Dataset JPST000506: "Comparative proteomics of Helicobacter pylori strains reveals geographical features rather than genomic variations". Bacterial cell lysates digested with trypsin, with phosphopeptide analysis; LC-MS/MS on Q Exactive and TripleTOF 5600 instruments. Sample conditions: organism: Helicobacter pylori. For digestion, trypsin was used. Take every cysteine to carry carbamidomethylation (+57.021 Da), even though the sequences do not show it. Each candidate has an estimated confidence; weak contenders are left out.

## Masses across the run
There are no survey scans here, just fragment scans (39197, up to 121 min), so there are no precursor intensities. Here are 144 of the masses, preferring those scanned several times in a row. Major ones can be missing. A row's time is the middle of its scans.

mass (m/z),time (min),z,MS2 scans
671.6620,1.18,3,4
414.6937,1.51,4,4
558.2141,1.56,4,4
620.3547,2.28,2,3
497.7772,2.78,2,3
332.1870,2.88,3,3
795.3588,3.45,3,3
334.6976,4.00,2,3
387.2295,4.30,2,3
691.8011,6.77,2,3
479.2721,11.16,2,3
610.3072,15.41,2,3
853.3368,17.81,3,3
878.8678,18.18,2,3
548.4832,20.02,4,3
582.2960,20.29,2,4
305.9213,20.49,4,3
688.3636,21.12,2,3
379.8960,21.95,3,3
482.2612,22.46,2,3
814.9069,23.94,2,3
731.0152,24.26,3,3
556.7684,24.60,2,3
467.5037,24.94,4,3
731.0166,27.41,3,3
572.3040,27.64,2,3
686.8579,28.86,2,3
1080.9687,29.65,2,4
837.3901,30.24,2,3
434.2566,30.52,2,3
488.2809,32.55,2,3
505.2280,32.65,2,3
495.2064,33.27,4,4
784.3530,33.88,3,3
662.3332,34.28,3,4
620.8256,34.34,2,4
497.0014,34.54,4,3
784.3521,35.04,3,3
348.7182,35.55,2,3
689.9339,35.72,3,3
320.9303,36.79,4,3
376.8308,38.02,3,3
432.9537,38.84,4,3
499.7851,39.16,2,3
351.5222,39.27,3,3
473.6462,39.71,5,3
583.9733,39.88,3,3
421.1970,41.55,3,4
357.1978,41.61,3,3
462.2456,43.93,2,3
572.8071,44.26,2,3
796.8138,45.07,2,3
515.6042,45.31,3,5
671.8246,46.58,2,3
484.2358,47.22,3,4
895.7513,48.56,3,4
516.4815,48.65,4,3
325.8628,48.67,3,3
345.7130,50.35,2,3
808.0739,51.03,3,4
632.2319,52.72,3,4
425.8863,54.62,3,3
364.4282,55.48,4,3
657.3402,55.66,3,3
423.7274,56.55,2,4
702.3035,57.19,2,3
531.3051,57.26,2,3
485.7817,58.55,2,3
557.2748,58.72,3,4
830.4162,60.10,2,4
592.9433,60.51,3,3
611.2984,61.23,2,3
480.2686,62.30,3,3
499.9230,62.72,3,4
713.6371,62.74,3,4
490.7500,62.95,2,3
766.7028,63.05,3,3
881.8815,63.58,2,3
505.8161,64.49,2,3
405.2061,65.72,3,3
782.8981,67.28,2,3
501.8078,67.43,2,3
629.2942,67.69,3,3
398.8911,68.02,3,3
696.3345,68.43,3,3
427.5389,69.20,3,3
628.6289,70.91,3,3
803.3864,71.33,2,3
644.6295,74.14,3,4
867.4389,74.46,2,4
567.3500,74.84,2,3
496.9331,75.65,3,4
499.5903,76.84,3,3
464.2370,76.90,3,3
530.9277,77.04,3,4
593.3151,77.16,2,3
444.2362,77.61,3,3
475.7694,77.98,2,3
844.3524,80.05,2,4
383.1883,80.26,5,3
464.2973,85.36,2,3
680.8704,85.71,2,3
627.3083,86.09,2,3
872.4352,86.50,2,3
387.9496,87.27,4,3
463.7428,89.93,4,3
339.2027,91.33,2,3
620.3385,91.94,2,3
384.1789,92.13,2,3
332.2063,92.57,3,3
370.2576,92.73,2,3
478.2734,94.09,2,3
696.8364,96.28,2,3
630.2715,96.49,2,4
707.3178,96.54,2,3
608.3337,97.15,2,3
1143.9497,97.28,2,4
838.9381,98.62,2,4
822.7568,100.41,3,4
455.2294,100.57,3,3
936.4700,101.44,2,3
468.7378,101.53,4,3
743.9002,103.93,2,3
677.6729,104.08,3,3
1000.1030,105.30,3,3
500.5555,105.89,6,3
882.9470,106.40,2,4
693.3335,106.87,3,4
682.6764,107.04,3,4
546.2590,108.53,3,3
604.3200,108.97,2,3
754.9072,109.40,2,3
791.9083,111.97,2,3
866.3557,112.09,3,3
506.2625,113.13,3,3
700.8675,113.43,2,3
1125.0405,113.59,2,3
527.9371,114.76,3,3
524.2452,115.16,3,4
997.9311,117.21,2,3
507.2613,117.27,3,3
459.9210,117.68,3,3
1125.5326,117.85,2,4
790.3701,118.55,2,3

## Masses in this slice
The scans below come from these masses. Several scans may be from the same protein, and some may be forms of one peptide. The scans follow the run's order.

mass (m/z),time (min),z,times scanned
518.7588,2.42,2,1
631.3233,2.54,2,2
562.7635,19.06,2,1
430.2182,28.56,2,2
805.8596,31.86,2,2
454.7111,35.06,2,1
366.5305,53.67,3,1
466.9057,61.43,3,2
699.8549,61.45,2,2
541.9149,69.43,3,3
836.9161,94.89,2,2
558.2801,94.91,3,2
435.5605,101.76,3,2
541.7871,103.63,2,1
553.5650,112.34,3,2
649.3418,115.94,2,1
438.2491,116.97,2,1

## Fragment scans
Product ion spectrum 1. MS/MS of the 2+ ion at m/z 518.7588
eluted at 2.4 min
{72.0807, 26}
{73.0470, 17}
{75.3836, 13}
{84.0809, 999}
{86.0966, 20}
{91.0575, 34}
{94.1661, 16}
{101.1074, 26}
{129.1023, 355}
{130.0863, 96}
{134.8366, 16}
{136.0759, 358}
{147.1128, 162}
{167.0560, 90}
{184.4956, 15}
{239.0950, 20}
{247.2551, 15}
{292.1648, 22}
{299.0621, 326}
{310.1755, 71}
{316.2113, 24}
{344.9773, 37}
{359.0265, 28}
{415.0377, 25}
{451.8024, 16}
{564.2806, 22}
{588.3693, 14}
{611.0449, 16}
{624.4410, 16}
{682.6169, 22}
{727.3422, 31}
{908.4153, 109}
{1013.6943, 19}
Proposed peptide: KGGGYTYYK
Estimated confidence: firm, 99%
Peaks accounted for:
immonium K-NH3 84.0809
immonium Y 136.0759
y1-H2O 129.1023
y1 147.1128
y8 908.4153
y1-NH3 130.0863
y2 310.1755
b7 727.3422
a1 101.1074
b6 564.2806
y2-H2O 292.1648

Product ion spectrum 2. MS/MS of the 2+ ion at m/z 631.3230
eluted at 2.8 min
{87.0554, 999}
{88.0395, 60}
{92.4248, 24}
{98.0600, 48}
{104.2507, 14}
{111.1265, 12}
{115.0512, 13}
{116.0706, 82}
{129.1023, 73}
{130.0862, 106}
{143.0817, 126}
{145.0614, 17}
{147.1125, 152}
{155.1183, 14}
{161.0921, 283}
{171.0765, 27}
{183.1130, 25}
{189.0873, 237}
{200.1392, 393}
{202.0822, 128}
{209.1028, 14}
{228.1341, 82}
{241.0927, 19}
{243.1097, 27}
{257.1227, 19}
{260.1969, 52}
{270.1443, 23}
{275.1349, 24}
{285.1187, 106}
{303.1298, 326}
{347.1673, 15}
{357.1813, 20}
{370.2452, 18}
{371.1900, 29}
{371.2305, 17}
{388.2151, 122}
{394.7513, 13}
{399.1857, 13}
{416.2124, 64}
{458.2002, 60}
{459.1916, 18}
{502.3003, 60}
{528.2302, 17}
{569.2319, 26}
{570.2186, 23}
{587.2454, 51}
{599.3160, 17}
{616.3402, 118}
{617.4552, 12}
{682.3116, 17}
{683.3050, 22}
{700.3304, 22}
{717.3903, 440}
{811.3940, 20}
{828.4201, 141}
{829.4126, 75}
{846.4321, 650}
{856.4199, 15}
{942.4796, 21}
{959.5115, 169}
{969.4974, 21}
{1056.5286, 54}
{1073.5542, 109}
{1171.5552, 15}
Proposed peptide: TSNIETNNQIK
Estimated confidence: firm, 99%
Peaks accounted for:
immonium N 87.0554
y7 846.4321
y6 717.3903
int. NI-CO 200.1392
b3 303.1298
a2 161.0921
b2 189.0873
y8 959.5115
y1 147.1125
y7-H2O 828.4201
int. SN 202.0822
y5 616.3402
y9 1073.5542
y1-NH3 130.0862
b3-H2O 285.1187
int. NI 228.1341
y7-NH3 829.4126
y1-H2O 129.1023
b4 416.2124
y4 502.3003
int. TNNQ 458.2002
y9-NH3 1056.5286
y2 260.1969
int. NQ 243.1097
b2-H2O 171.0765
a3 275.1349
y8-NH3 942.4796
y3-H2O 370.2452
y3-NH3 371.2305
b5-NH3 528.2302
y5-NH3 599.3160
b4-NH3 399.1857

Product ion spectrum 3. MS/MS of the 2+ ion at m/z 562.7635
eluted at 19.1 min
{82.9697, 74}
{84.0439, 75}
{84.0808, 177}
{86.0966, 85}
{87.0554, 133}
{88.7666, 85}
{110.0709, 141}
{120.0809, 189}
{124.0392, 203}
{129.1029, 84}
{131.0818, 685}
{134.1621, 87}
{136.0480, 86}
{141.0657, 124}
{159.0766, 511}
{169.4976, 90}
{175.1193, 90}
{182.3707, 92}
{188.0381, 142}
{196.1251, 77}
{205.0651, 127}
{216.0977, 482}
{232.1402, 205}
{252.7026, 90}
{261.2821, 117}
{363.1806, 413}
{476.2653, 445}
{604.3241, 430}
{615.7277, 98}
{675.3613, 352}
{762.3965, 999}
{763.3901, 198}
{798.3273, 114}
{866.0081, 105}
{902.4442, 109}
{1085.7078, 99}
Proposed peptide: SAGM[Oxidation]SAQIMGR
Estimated confidence: firm, 99%
Peaks accounted for:
y7 762.3965
a2 131.0818
b2 159.0766
b3 216.0977
y4 476.2653
y5 604.3241
y3 363.1806
y6 675.3613
y2 232.1402
int. GM[Oxidation] 205.0651
b2-H2O 141.0657
y1 175.1193
immonium L/I 86.0966
immonium Q-NH3 84.0439

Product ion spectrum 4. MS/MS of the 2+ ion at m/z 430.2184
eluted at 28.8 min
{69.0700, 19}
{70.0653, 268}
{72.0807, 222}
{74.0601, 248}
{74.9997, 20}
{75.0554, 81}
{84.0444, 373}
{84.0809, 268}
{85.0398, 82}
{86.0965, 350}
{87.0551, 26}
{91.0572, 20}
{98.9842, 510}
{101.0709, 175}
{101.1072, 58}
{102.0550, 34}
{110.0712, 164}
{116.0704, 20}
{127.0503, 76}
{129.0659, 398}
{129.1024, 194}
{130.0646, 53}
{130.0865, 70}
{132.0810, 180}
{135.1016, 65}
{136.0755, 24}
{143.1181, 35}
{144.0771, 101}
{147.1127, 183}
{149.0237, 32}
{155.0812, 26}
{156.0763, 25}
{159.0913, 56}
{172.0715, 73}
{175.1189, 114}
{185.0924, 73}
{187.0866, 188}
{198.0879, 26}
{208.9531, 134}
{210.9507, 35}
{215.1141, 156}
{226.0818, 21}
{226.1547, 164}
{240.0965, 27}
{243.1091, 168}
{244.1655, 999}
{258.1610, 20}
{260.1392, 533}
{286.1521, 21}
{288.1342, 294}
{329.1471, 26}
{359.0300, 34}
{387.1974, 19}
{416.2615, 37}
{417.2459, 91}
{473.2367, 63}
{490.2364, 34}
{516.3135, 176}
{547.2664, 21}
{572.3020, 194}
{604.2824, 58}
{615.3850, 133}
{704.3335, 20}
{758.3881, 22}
Proposed peptide: TWVNDPK
Estimated confidence: firm, 99%
Peaks accounted for:
y2 244.1655
a2 260.1392
b2 288.1342
immonium P 70.0653
immonium K-NH3 84.0809
a1 74.0601
immonium V 72.0807
y5 572.3020
y1-H2O 129.1024
y1 147.1127
y2-H2O 226.1547
y1-NH3 130.0865
y4 473.2367
immonium K 101.1072
immonium W 159.0913
immonium N 87.0551
int. VND 329.1471
y6 758.3881
b3 387.1974

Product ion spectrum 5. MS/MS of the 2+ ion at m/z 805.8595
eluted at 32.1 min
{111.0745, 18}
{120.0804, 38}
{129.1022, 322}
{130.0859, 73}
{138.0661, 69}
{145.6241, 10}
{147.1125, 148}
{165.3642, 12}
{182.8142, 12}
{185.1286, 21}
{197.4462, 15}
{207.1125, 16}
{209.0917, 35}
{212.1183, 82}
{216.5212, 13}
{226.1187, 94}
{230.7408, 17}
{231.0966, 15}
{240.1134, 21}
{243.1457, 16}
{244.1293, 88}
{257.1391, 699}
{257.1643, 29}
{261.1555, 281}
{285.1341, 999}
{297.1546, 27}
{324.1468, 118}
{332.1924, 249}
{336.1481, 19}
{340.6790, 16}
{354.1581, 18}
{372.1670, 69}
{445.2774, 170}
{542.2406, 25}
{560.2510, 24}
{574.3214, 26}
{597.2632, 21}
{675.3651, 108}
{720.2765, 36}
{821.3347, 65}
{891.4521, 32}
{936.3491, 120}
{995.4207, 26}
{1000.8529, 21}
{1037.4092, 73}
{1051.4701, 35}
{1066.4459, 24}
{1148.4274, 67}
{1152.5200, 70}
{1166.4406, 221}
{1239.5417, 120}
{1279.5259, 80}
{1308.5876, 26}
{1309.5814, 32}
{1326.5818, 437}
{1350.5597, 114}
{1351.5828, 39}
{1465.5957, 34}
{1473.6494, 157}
Proposed peptide: HFSSTCTDTELANK
Estimated confidence: firm, 99%
Peaks accounted for:
b2 285.1341
a2 257.1391
y12 1326.5818
y1-H2O 129.1022
y2 261.1555
y3 332.1924
b10 1166.4406
y4 445.2774
y13 1473.6494
y1 147.1125
y11 1239.5417
b8 936.3491
b12 1350.5597
y6 675.3651
y2-NH3 244.1293
b11 1279.5259
y1-NH3 130.0859
y10 1152.5200
b3 372.1670
b10-H2O 1148.4274
immonium F 120.0804
b6 720.2765
y9 1051.4701
y5 574.3214
b5-H2O 542.2406
b5 560.2510
int. LA 185.1286
b3-H2O 354.1581
y2-H2O 243.1457
int. TE 231.0966

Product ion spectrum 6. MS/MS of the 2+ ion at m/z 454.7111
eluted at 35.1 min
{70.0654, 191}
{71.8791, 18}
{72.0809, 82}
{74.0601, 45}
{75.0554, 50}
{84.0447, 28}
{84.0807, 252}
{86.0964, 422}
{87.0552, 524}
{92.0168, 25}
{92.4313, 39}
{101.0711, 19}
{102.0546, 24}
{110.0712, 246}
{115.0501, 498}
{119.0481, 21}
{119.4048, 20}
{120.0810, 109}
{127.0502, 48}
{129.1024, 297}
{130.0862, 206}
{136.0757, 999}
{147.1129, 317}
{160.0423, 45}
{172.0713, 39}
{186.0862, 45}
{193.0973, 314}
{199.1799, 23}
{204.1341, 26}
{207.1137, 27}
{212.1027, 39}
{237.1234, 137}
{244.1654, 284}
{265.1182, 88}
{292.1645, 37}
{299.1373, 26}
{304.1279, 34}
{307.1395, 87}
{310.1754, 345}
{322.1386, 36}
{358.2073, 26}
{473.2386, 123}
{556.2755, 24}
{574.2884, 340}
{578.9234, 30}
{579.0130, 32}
Proposed peptide: GGGYTYYK
Estimated confidence: firm, 99%
Peaks accounted for:
immonium Y 136.0757
a2 87.0552
b2 115.0501
y2 310.1754
y4 574.2884
y1 147.1129
y1-H2O 129.1024
immonium K-NH3 84.0807
y1-NH3 130.0862
int. YT-CO 237.1234
y3 473.2386
int. YT 265.1182
immonium T 74.0601
b3 172.0713
y2-H2O 292.1645
int. GYT 322.1386
int. GYT-H2O 304.1279
y4-H2O 556.2755

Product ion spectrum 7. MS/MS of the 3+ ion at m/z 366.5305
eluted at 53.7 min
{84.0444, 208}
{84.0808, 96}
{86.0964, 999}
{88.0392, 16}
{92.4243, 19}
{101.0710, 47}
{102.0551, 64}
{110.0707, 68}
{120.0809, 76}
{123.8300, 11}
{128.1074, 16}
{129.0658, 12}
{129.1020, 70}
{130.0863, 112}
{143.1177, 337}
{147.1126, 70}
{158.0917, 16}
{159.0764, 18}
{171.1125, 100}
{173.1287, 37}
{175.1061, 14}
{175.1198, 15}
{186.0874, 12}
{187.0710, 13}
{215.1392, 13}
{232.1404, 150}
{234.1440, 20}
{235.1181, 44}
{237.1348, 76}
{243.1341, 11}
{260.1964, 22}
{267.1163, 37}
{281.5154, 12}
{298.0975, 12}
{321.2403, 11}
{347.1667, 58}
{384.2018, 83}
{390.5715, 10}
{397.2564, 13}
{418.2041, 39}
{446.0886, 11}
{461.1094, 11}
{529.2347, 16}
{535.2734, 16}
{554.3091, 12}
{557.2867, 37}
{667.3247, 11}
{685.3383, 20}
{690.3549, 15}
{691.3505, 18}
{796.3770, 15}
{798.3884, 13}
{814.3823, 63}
Proposed peptide: LGLEQCHLK
Estimated confidence: firm, 99%
Peaks accounted for:
immonium L/I 86.0964
a2 143.1177
immonium E-H2O 84.0444
y1-NH3 130.0863
b2 171.1125
immonium K-NH3 84.0808
y1 147.1126
y1-H2O 129.1020
immonium H 110.0707
immonium E 102.0551
y6 814.3823
immonium Q 101.0710
y4 557.2867
y2 260.1964
y5 685.3383
y6-H2O 796.3770
y3 397.2564
int. LE-CO 215.1392
int. CH 298.0975
int. LE 243.1341

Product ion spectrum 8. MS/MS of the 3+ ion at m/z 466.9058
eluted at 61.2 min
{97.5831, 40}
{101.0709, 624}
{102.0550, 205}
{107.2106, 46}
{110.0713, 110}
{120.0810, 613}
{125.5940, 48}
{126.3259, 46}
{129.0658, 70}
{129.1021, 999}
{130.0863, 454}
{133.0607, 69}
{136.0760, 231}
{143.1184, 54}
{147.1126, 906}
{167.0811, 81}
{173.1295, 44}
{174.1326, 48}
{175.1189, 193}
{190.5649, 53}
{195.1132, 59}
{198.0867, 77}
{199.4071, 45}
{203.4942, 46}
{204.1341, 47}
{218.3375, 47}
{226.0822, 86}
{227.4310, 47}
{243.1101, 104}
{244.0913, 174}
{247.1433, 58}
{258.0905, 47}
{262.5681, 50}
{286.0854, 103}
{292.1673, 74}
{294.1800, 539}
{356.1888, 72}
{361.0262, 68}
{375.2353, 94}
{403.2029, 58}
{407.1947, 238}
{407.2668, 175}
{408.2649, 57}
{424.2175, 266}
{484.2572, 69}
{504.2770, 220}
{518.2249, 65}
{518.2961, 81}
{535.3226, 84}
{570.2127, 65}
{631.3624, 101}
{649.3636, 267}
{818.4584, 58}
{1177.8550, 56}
Proposed peptide: KYDQSQNQLFK
Estimated confidence: firm, 99%
Peaks accounted for:
y1-H2O 129.1021
y1 147.1126
immonium Q 101.0709
immonium F 120.0810
y2 294.1800
y1-NH3 130.0863
y5 649.3636
y7-NH3++ 424.2175
b3 407.1947
immonium Y 136.0760
y3 407.2668
int. DQ 244.0913
int. QN 243.1101
y4 535.3226
y4-NH3 518.2961
b2 292.1673
b4-NH3 518.2249
y3++ 204.1341

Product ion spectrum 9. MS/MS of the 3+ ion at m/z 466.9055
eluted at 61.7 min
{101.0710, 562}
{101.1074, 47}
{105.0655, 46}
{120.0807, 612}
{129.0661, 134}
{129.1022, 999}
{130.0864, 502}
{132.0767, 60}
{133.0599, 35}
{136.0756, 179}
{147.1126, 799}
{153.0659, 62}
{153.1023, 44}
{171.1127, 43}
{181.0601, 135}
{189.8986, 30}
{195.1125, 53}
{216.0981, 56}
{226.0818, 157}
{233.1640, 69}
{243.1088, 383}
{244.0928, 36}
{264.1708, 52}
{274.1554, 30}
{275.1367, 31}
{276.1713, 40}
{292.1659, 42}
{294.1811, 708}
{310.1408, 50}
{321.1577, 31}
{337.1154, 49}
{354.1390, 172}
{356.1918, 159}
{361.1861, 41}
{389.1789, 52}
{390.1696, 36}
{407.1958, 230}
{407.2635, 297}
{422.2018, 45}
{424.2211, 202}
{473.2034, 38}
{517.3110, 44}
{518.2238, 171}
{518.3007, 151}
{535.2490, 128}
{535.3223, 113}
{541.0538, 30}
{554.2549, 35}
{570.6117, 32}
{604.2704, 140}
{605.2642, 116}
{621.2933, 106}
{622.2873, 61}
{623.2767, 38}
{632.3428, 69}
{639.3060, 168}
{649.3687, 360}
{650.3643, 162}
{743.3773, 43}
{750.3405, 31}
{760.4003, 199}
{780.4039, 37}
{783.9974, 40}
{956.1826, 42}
The same precursor as scan 8. Recurring here: scan 8's b2, b3, y1, y2, y3, y4 and y5.
Proposed peptide: KYDQSQNQLFK
Estimated confidence: firm, 99%
Peaks accounted for:
y1-H2O 129.1022
y1 147.1126
y2 294.1811
immonium F 120.0807
immonium Q 101.0710
y1-NH3 130.0864
int. QN 243.1088
y5 649.3687
y3 407.2635
b3 407.1958
y7-NH3++ 424.2211
y6-NH3 760.4003
immonium Y 136.0756
b4-NH3 518.2238
int. NQL 356.1918
y4-NH3 518.3007
b5-H2O 604.2704
b4 535.2490
b5-NH3 605.2642
y4 535.3223
y5-NH3 632.3428
b5 622.2873
int. QS 216.0981
b3-H2O 389.1789
a2 264.1708
a1 101.1074
y4-H2O 517.3110
b2 292.1659
y2-H2O 276.1713
int. DQ 244.0928
b3-NH3 390.1696
b2-NH3 275.1367
b6 750.3405
b2-H2O 274.1554

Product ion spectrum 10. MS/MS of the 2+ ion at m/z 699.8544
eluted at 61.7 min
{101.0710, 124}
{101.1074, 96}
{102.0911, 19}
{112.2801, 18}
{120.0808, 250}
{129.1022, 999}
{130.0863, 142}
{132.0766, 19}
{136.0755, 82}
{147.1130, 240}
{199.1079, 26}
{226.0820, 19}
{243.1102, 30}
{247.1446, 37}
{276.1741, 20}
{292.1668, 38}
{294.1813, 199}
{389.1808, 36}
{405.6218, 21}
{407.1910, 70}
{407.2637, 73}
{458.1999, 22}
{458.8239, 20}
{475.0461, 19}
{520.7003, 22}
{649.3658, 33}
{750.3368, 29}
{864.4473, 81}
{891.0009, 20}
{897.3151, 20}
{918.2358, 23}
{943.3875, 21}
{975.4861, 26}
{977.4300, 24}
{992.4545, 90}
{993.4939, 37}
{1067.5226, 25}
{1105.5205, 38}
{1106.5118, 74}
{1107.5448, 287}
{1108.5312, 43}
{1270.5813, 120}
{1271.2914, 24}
The same neutral mass as scan 9, at another charge and at about the same time. Shared peaks include scan 9's b2, b3, b6, y1, y2, y3 and y5.
Proposed peptide: KYDQSQNQLFK
Estimated confidence: firm, 99%
Peaks accounted for:
y1-H2O 129.1022
y9 1107.5448
immonium F 120.0808
y1 147.1130
y2 294.1813
y1-NH3 130.0863
immonium Q 101.0710
y10 1270.5813
a1 101.1074
b8 992.4545
immonium Y 136.0755
y7 864.4473
y3 407.2637
b3 407.1910
b2 292.1668
b9 1105.5205
b3-H2O 389.1808
y5 649.3658
int. QN 243.1102
b6 750.3368
y8-NH3 975.4861
int. QSQN 458.1999

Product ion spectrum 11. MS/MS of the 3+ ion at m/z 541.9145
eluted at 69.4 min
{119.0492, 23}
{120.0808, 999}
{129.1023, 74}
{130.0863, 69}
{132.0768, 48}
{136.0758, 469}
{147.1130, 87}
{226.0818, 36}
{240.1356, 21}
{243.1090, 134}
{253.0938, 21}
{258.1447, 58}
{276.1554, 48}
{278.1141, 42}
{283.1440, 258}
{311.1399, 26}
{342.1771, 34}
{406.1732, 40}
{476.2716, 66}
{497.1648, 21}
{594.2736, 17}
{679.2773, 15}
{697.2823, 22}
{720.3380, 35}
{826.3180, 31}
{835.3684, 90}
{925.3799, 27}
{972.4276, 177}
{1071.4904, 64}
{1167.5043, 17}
Proposed peptide: FYNQVHDEDSLEK
Estimated confidence: firm, 99%
Peaks accounted for:
immonium F 120.0808
immonium Y 136.0758
a2 283.1440
y8 972.4276
int. NQ 243.1090
y7 835.3684
y1 147.1130
y1-H2O 129.1023
y1-NH3 130.0863
y4 476.2716
y9 1071.4904
y2-H2O 258.1447
y2 276.1554
int. YN 278.1141
int. YNQ 406.1732
y6 720.3380
int. NQV 342.1771
b2 311.1399
int. HDED 497.1648
int. HD 253.0938

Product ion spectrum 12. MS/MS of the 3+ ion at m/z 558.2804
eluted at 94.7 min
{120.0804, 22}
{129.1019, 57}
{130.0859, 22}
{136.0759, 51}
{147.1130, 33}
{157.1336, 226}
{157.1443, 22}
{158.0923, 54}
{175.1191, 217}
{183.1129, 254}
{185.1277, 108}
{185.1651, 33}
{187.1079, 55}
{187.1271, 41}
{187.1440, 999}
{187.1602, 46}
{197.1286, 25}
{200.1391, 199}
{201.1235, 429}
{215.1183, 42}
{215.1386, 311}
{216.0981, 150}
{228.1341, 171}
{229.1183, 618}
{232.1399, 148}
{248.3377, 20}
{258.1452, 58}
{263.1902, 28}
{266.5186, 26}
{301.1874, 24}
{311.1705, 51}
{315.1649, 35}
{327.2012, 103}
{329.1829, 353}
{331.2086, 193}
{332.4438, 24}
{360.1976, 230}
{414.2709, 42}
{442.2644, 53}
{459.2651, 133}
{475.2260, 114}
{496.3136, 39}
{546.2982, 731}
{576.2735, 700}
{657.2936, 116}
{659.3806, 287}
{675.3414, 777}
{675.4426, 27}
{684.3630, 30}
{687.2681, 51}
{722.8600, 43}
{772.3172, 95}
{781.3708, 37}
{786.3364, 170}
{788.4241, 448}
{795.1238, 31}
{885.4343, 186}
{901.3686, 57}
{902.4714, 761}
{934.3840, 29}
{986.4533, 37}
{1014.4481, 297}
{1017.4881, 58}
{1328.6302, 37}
Proposed peptide: IDVGDRNDEISQVGR
Estimated confidence: firm, 99%
Peaks accounted for:
y5 546.2982
b2 229.1183
y7 788.4241
a2 201.1235
b9 1014.4481
y6 659.3806
y1 175.1191
y3 331.2086
y8-H2O 885.4343
y2 232.1399
y4 459.2651
y9 1017.4881
y1-NH3 158.0923
y13++ 722.8600
y12-NH3 1328.6302
a9 986.4533
int. SQV 315.1649
Probable co-eluting peptide: TLNLVTDANR (2+), giving b2 215.1386, b3 329.1829, y3 360.1976, b4 442.2644, y4 475.2260, y5 576.2735, y6 675.3414, y8 902.4714

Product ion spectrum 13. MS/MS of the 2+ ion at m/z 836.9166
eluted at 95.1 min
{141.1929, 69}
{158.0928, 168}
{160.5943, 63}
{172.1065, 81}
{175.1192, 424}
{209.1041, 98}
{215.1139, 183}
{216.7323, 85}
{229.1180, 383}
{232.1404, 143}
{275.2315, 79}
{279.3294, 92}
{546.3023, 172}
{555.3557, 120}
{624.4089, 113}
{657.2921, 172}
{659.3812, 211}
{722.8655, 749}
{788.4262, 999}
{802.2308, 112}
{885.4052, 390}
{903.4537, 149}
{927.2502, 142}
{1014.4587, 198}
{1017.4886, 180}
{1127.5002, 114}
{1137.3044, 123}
Same neutral mass as scan 12, at another charge and at about the same time. Recurring here: scan 12's b9, y1, y2, y5, y6, y7, y9 and y13++.
Proposed peptide: IDVGDRNDEISQVGR
Estimated confidence: firm, 99%
Peaks accounted for:
y7 788.4262
y13++ 722.8655
y1 175.1192
b8 885.4052
b2 229.1180
y6 659.3812
b9 1014.4587
y2-NH3 215.1139
y9 1017.4886
y5 546.3023
y1-NH3 158.0928
y8 903.4537
y2 232.1404

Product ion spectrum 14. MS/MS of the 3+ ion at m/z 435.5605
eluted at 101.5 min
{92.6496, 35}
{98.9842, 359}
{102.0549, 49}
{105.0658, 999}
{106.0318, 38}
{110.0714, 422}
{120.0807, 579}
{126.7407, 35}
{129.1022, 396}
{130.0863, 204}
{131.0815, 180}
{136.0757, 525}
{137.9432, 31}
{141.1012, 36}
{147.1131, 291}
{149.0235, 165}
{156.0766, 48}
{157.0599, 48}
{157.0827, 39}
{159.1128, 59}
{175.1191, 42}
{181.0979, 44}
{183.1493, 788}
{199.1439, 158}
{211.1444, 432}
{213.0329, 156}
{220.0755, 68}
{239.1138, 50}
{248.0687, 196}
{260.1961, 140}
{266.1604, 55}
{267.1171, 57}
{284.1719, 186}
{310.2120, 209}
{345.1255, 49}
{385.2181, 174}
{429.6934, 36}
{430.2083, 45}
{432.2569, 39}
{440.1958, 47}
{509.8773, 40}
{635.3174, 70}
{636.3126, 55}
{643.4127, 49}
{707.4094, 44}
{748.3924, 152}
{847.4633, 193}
Proposed peptide: SCPIVLSYTHK
Estimated confidence: firm, 99%
Peaks accounted for:
immonium Y 136.0757
immonium H 110.0714
y1-H2O 129.1022
y1 147.1131
int. PIV 310.2120
y1-NH3 130.0863
b2 248.0687
y7 847.4633
y2 284.1719
y3 385.2181
y6 748.3924
y5 635.3174
a2 220.0755
y2-H2O 266.1604
b3 345.1255
b4-H2O 440.1958

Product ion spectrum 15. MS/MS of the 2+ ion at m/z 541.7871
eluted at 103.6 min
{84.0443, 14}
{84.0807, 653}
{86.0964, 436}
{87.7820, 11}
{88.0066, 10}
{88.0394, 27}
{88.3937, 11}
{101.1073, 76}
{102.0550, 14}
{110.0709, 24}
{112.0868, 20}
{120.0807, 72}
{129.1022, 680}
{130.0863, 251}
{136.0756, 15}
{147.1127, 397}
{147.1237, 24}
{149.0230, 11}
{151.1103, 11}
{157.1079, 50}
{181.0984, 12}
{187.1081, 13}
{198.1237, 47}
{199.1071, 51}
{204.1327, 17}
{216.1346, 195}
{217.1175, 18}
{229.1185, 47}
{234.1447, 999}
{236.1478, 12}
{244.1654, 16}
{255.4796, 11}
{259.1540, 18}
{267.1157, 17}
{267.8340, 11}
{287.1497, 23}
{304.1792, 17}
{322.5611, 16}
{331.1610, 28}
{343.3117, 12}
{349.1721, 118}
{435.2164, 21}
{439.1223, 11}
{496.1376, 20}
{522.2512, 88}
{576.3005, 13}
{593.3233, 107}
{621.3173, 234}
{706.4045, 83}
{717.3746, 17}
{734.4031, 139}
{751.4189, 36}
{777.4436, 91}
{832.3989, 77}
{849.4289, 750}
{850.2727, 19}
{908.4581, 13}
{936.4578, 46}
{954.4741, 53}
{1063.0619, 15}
Proposed peptide: RFMSVLDSK
Estimated confidence: firm, 99%
Peaks accounted for:
y2 234.1447
b7 849.4289
y1-H2O 129.1022
immonium K-NH3 84.0807
immonium L/I 86.0964
y1 147.1127
y1-NH3 130.0863
b5 621.3173
y2-H2O 216.1346
b6 734.4031
y3 349.1721
a5 593.3233
b4 522.2512
a6 706.4045
b7-NH3 832.3989
immonium K 101.1073
immonium F 120.0807
int. LD 229.1185
b8 936.4578
y3-H2O 331.1610
immonium D 88.0394
b2-NH3 287.1497
b3 435.2164
immonium R-NH3 112.0868
y2-NH3 217.1175
b6-NH3 717.3746
b2 304.1792
y8-H2O 908.4581
int. SV 187.1081

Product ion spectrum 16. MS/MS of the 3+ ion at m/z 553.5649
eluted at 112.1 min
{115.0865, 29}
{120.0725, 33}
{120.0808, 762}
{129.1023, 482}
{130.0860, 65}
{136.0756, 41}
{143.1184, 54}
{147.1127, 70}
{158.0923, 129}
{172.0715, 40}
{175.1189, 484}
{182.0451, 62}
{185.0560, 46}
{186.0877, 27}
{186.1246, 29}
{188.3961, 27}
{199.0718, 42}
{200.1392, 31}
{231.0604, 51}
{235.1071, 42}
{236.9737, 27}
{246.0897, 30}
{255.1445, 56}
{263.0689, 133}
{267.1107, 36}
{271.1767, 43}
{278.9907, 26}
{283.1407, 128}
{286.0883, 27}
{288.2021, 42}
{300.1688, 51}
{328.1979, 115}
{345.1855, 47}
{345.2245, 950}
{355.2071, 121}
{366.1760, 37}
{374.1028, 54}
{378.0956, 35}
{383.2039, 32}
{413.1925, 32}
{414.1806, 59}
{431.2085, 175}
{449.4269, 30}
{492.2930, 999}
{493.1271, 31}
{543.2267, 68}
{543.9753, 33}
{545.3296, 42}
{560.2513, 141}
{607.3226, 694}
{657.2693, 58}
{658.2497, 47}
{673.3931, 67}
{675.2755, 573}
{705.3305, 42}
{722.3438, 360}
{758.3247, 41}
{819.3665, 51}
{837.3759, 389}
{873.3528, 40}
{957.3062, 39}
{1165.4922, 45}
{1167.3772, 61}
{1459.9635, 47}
Proposed peptide: KGNMEDM[Oxidation]DDDFGLR
Estimated confidence: firm, 99%
Peaks accounted for:
y4 492.2930
y3 345.2245
immonium F 120.0808
y5 607.3226
b6 675.2755
y1 175.1189
y7 837.3759
y6 722.3438
b4 431.2085
b5 560.2513
int. DM[Oxidation] 263.0689
y1-NH3 158.0923
b3-NH3 283.1407
y3-NH3 328.1979
b5-NH3 543.2267
b10 1167.3772
b4-NH3 414.1806
b6-H2O 657.2693
b3 300.1688
int. DD 231.0604
y7-H2O 819.3665
b6-NH3 658.2497
y2-NH3 271.1767
y6-NH3 705.3305
y2 288.2021
int. GN 172.0715
int. DM[Oxidation]D 378.0956
b4-H2O 413.1925
int. DM[Oxidation]DD 493.1271
int. NM 246.0897
b2 186.1246

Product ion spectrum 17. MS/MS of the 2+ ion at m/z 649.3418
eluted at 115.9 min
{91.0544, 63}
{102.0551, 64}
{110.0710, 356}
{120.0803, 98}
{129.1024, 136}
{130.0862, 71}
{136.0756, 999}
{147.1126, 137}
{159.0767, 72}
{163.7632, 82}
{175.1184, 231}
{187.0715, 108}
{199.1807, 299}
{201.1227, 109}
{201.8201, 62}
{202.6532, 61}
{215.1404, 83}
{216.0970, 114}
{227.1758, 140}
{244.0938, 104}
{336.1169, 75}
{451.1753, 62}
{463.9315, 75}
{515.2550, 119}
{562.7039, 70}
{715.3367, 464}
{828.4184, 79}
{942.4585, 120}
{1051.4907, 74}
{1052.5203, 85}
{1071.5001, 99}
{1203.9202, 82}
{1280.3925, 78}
Proposed peptide: LLENIAENPER
Estimated confidence: firm, 98%
Peaks accounted for:
y6 715.3367
a2 199.1807
y1 175.1184
b2 227.1758
y8 942.4585
y4 515.2550
y9 1071.5001
y7 828.4184
immonium E 102.0551

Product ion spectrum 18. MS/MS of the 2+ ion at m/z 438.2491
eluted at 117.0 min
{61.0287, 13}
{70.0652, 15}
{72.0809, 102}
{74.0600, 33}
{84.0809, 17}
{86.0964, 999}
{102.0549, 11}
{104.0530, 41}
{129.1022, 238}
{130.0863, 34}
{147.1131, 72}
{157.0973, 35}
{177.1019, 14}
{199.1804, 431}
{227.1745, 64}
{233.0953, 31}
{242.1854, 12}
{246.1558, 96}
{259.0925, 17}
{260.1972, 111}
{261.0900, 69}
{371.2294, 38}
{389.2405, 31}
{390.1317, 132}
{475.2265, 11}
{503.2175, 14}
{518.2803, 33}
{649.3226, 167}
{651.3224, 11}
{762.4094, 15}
Proposed peptide: LIMEEIK
Estimated confidence: firm, 99%
Peaks accounted for:
immonium L/I 86.0964
a2 199.1804
y1-H2O 129.1022
y5 649.3226
int. MEE 390.1317
y2 260.1972
y1 147.1131
int. ME 261.0900
b2 227.1745
immonium M 104.0530
y3-H2O 371.2294
y1-NH3 130.0863
y4 518.2803
y3 389.2405
int. ME-CO 233.0953
immonium K-NH3 84.0809
int. EE 259.0925
y6 762.4094
int. IMEE 503.2175
y2-H2O 242.1854
immonium E 102.0549

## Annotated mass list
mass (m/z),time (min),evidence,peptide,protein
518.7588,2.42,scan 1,KGGGYTYYK,Chemotaxis protein (A0AAX0RIZ2)
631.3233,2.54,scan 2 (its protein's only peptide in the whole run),TSNIETNNQIK,Protein of uncharacterized function (DUF874) (A0A377IQD7) (rests on one peptide)
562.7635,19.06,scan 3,SAGM[Oxidation]SAQIMGR,rplB
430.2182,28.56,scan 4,TWVNDPK,amiE
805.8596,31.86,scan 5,HFSSTCTDTELANK,OriC activity response regulator (A0A2T6NZ40)
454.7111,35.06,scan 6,GGGYTYYK,Chemotaxis protein (A0AAX0RIZ2)
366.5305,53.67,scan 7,LGLEQCHLK,Cytosine-specific methyltransferase (A0AAW8XF48)
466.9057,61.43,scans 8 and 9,KYDQSQNQLFK,amiE
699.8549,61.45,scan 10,KYDQSQNQLFK,amiE
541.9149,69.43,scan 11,FYNQVHDEDSLEK,ATP-dependent nuclease subunit B (A0AAE7DTI2)
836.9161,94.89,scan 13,IDVGDRNDEISQVGR,Chemotaxis protein (A0AAX0RIZ2)
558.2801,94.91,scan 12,IDVGDRNDEISQVGR,Chemotaxis protein (A0AAX0RIZ2)
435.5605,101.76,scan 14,SCPIVLSYTHK,OriC activity response regulator (A0A2T6NZ40)
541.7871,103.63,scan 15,RFMSVLDSK,rplB
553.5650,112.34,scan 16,KGNMEDM[Oxidation]DDDFGLR,DUF1104 domain-containing protein (A0A7K1P0Q4)
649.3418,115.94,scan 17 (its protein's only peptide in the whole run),LLENIAENPER,type II site-specific deoxyribonuclease (A0ABD4B4E4) (rests on one peptide)
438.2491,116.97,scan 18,LIMEEIK,Chemotaxis protein (A0AAX0RIZ2)

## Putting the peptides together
- Scans 1, 6, 12, 13 and 18: 4 peptides of Chemotaxis protein (BB432_07480, A0AAX0RIZ2). These scans cover residues 147-155, 260-274 and 285-291 of its 565 residues.
- Scans 3 and 15: 2 peptides of Large ribosomal subunit protein uL2 (rplB, P56030). These scans cover residues 14-22 and 158-168 of its 276 residues.
- Scans 4, 8, 9 and 10: 2 peptides of Aliphatic amidase (amiE, O25067). These scans cover residues 267-277 and 306-312 of its 339 residues.
- Scans 5 and 14: 2 peptides of OriC activity response regulator (HK440_03015, A0A2T6NZ40). These scans cover residues 215-225 and 265-278 of its 298 residues.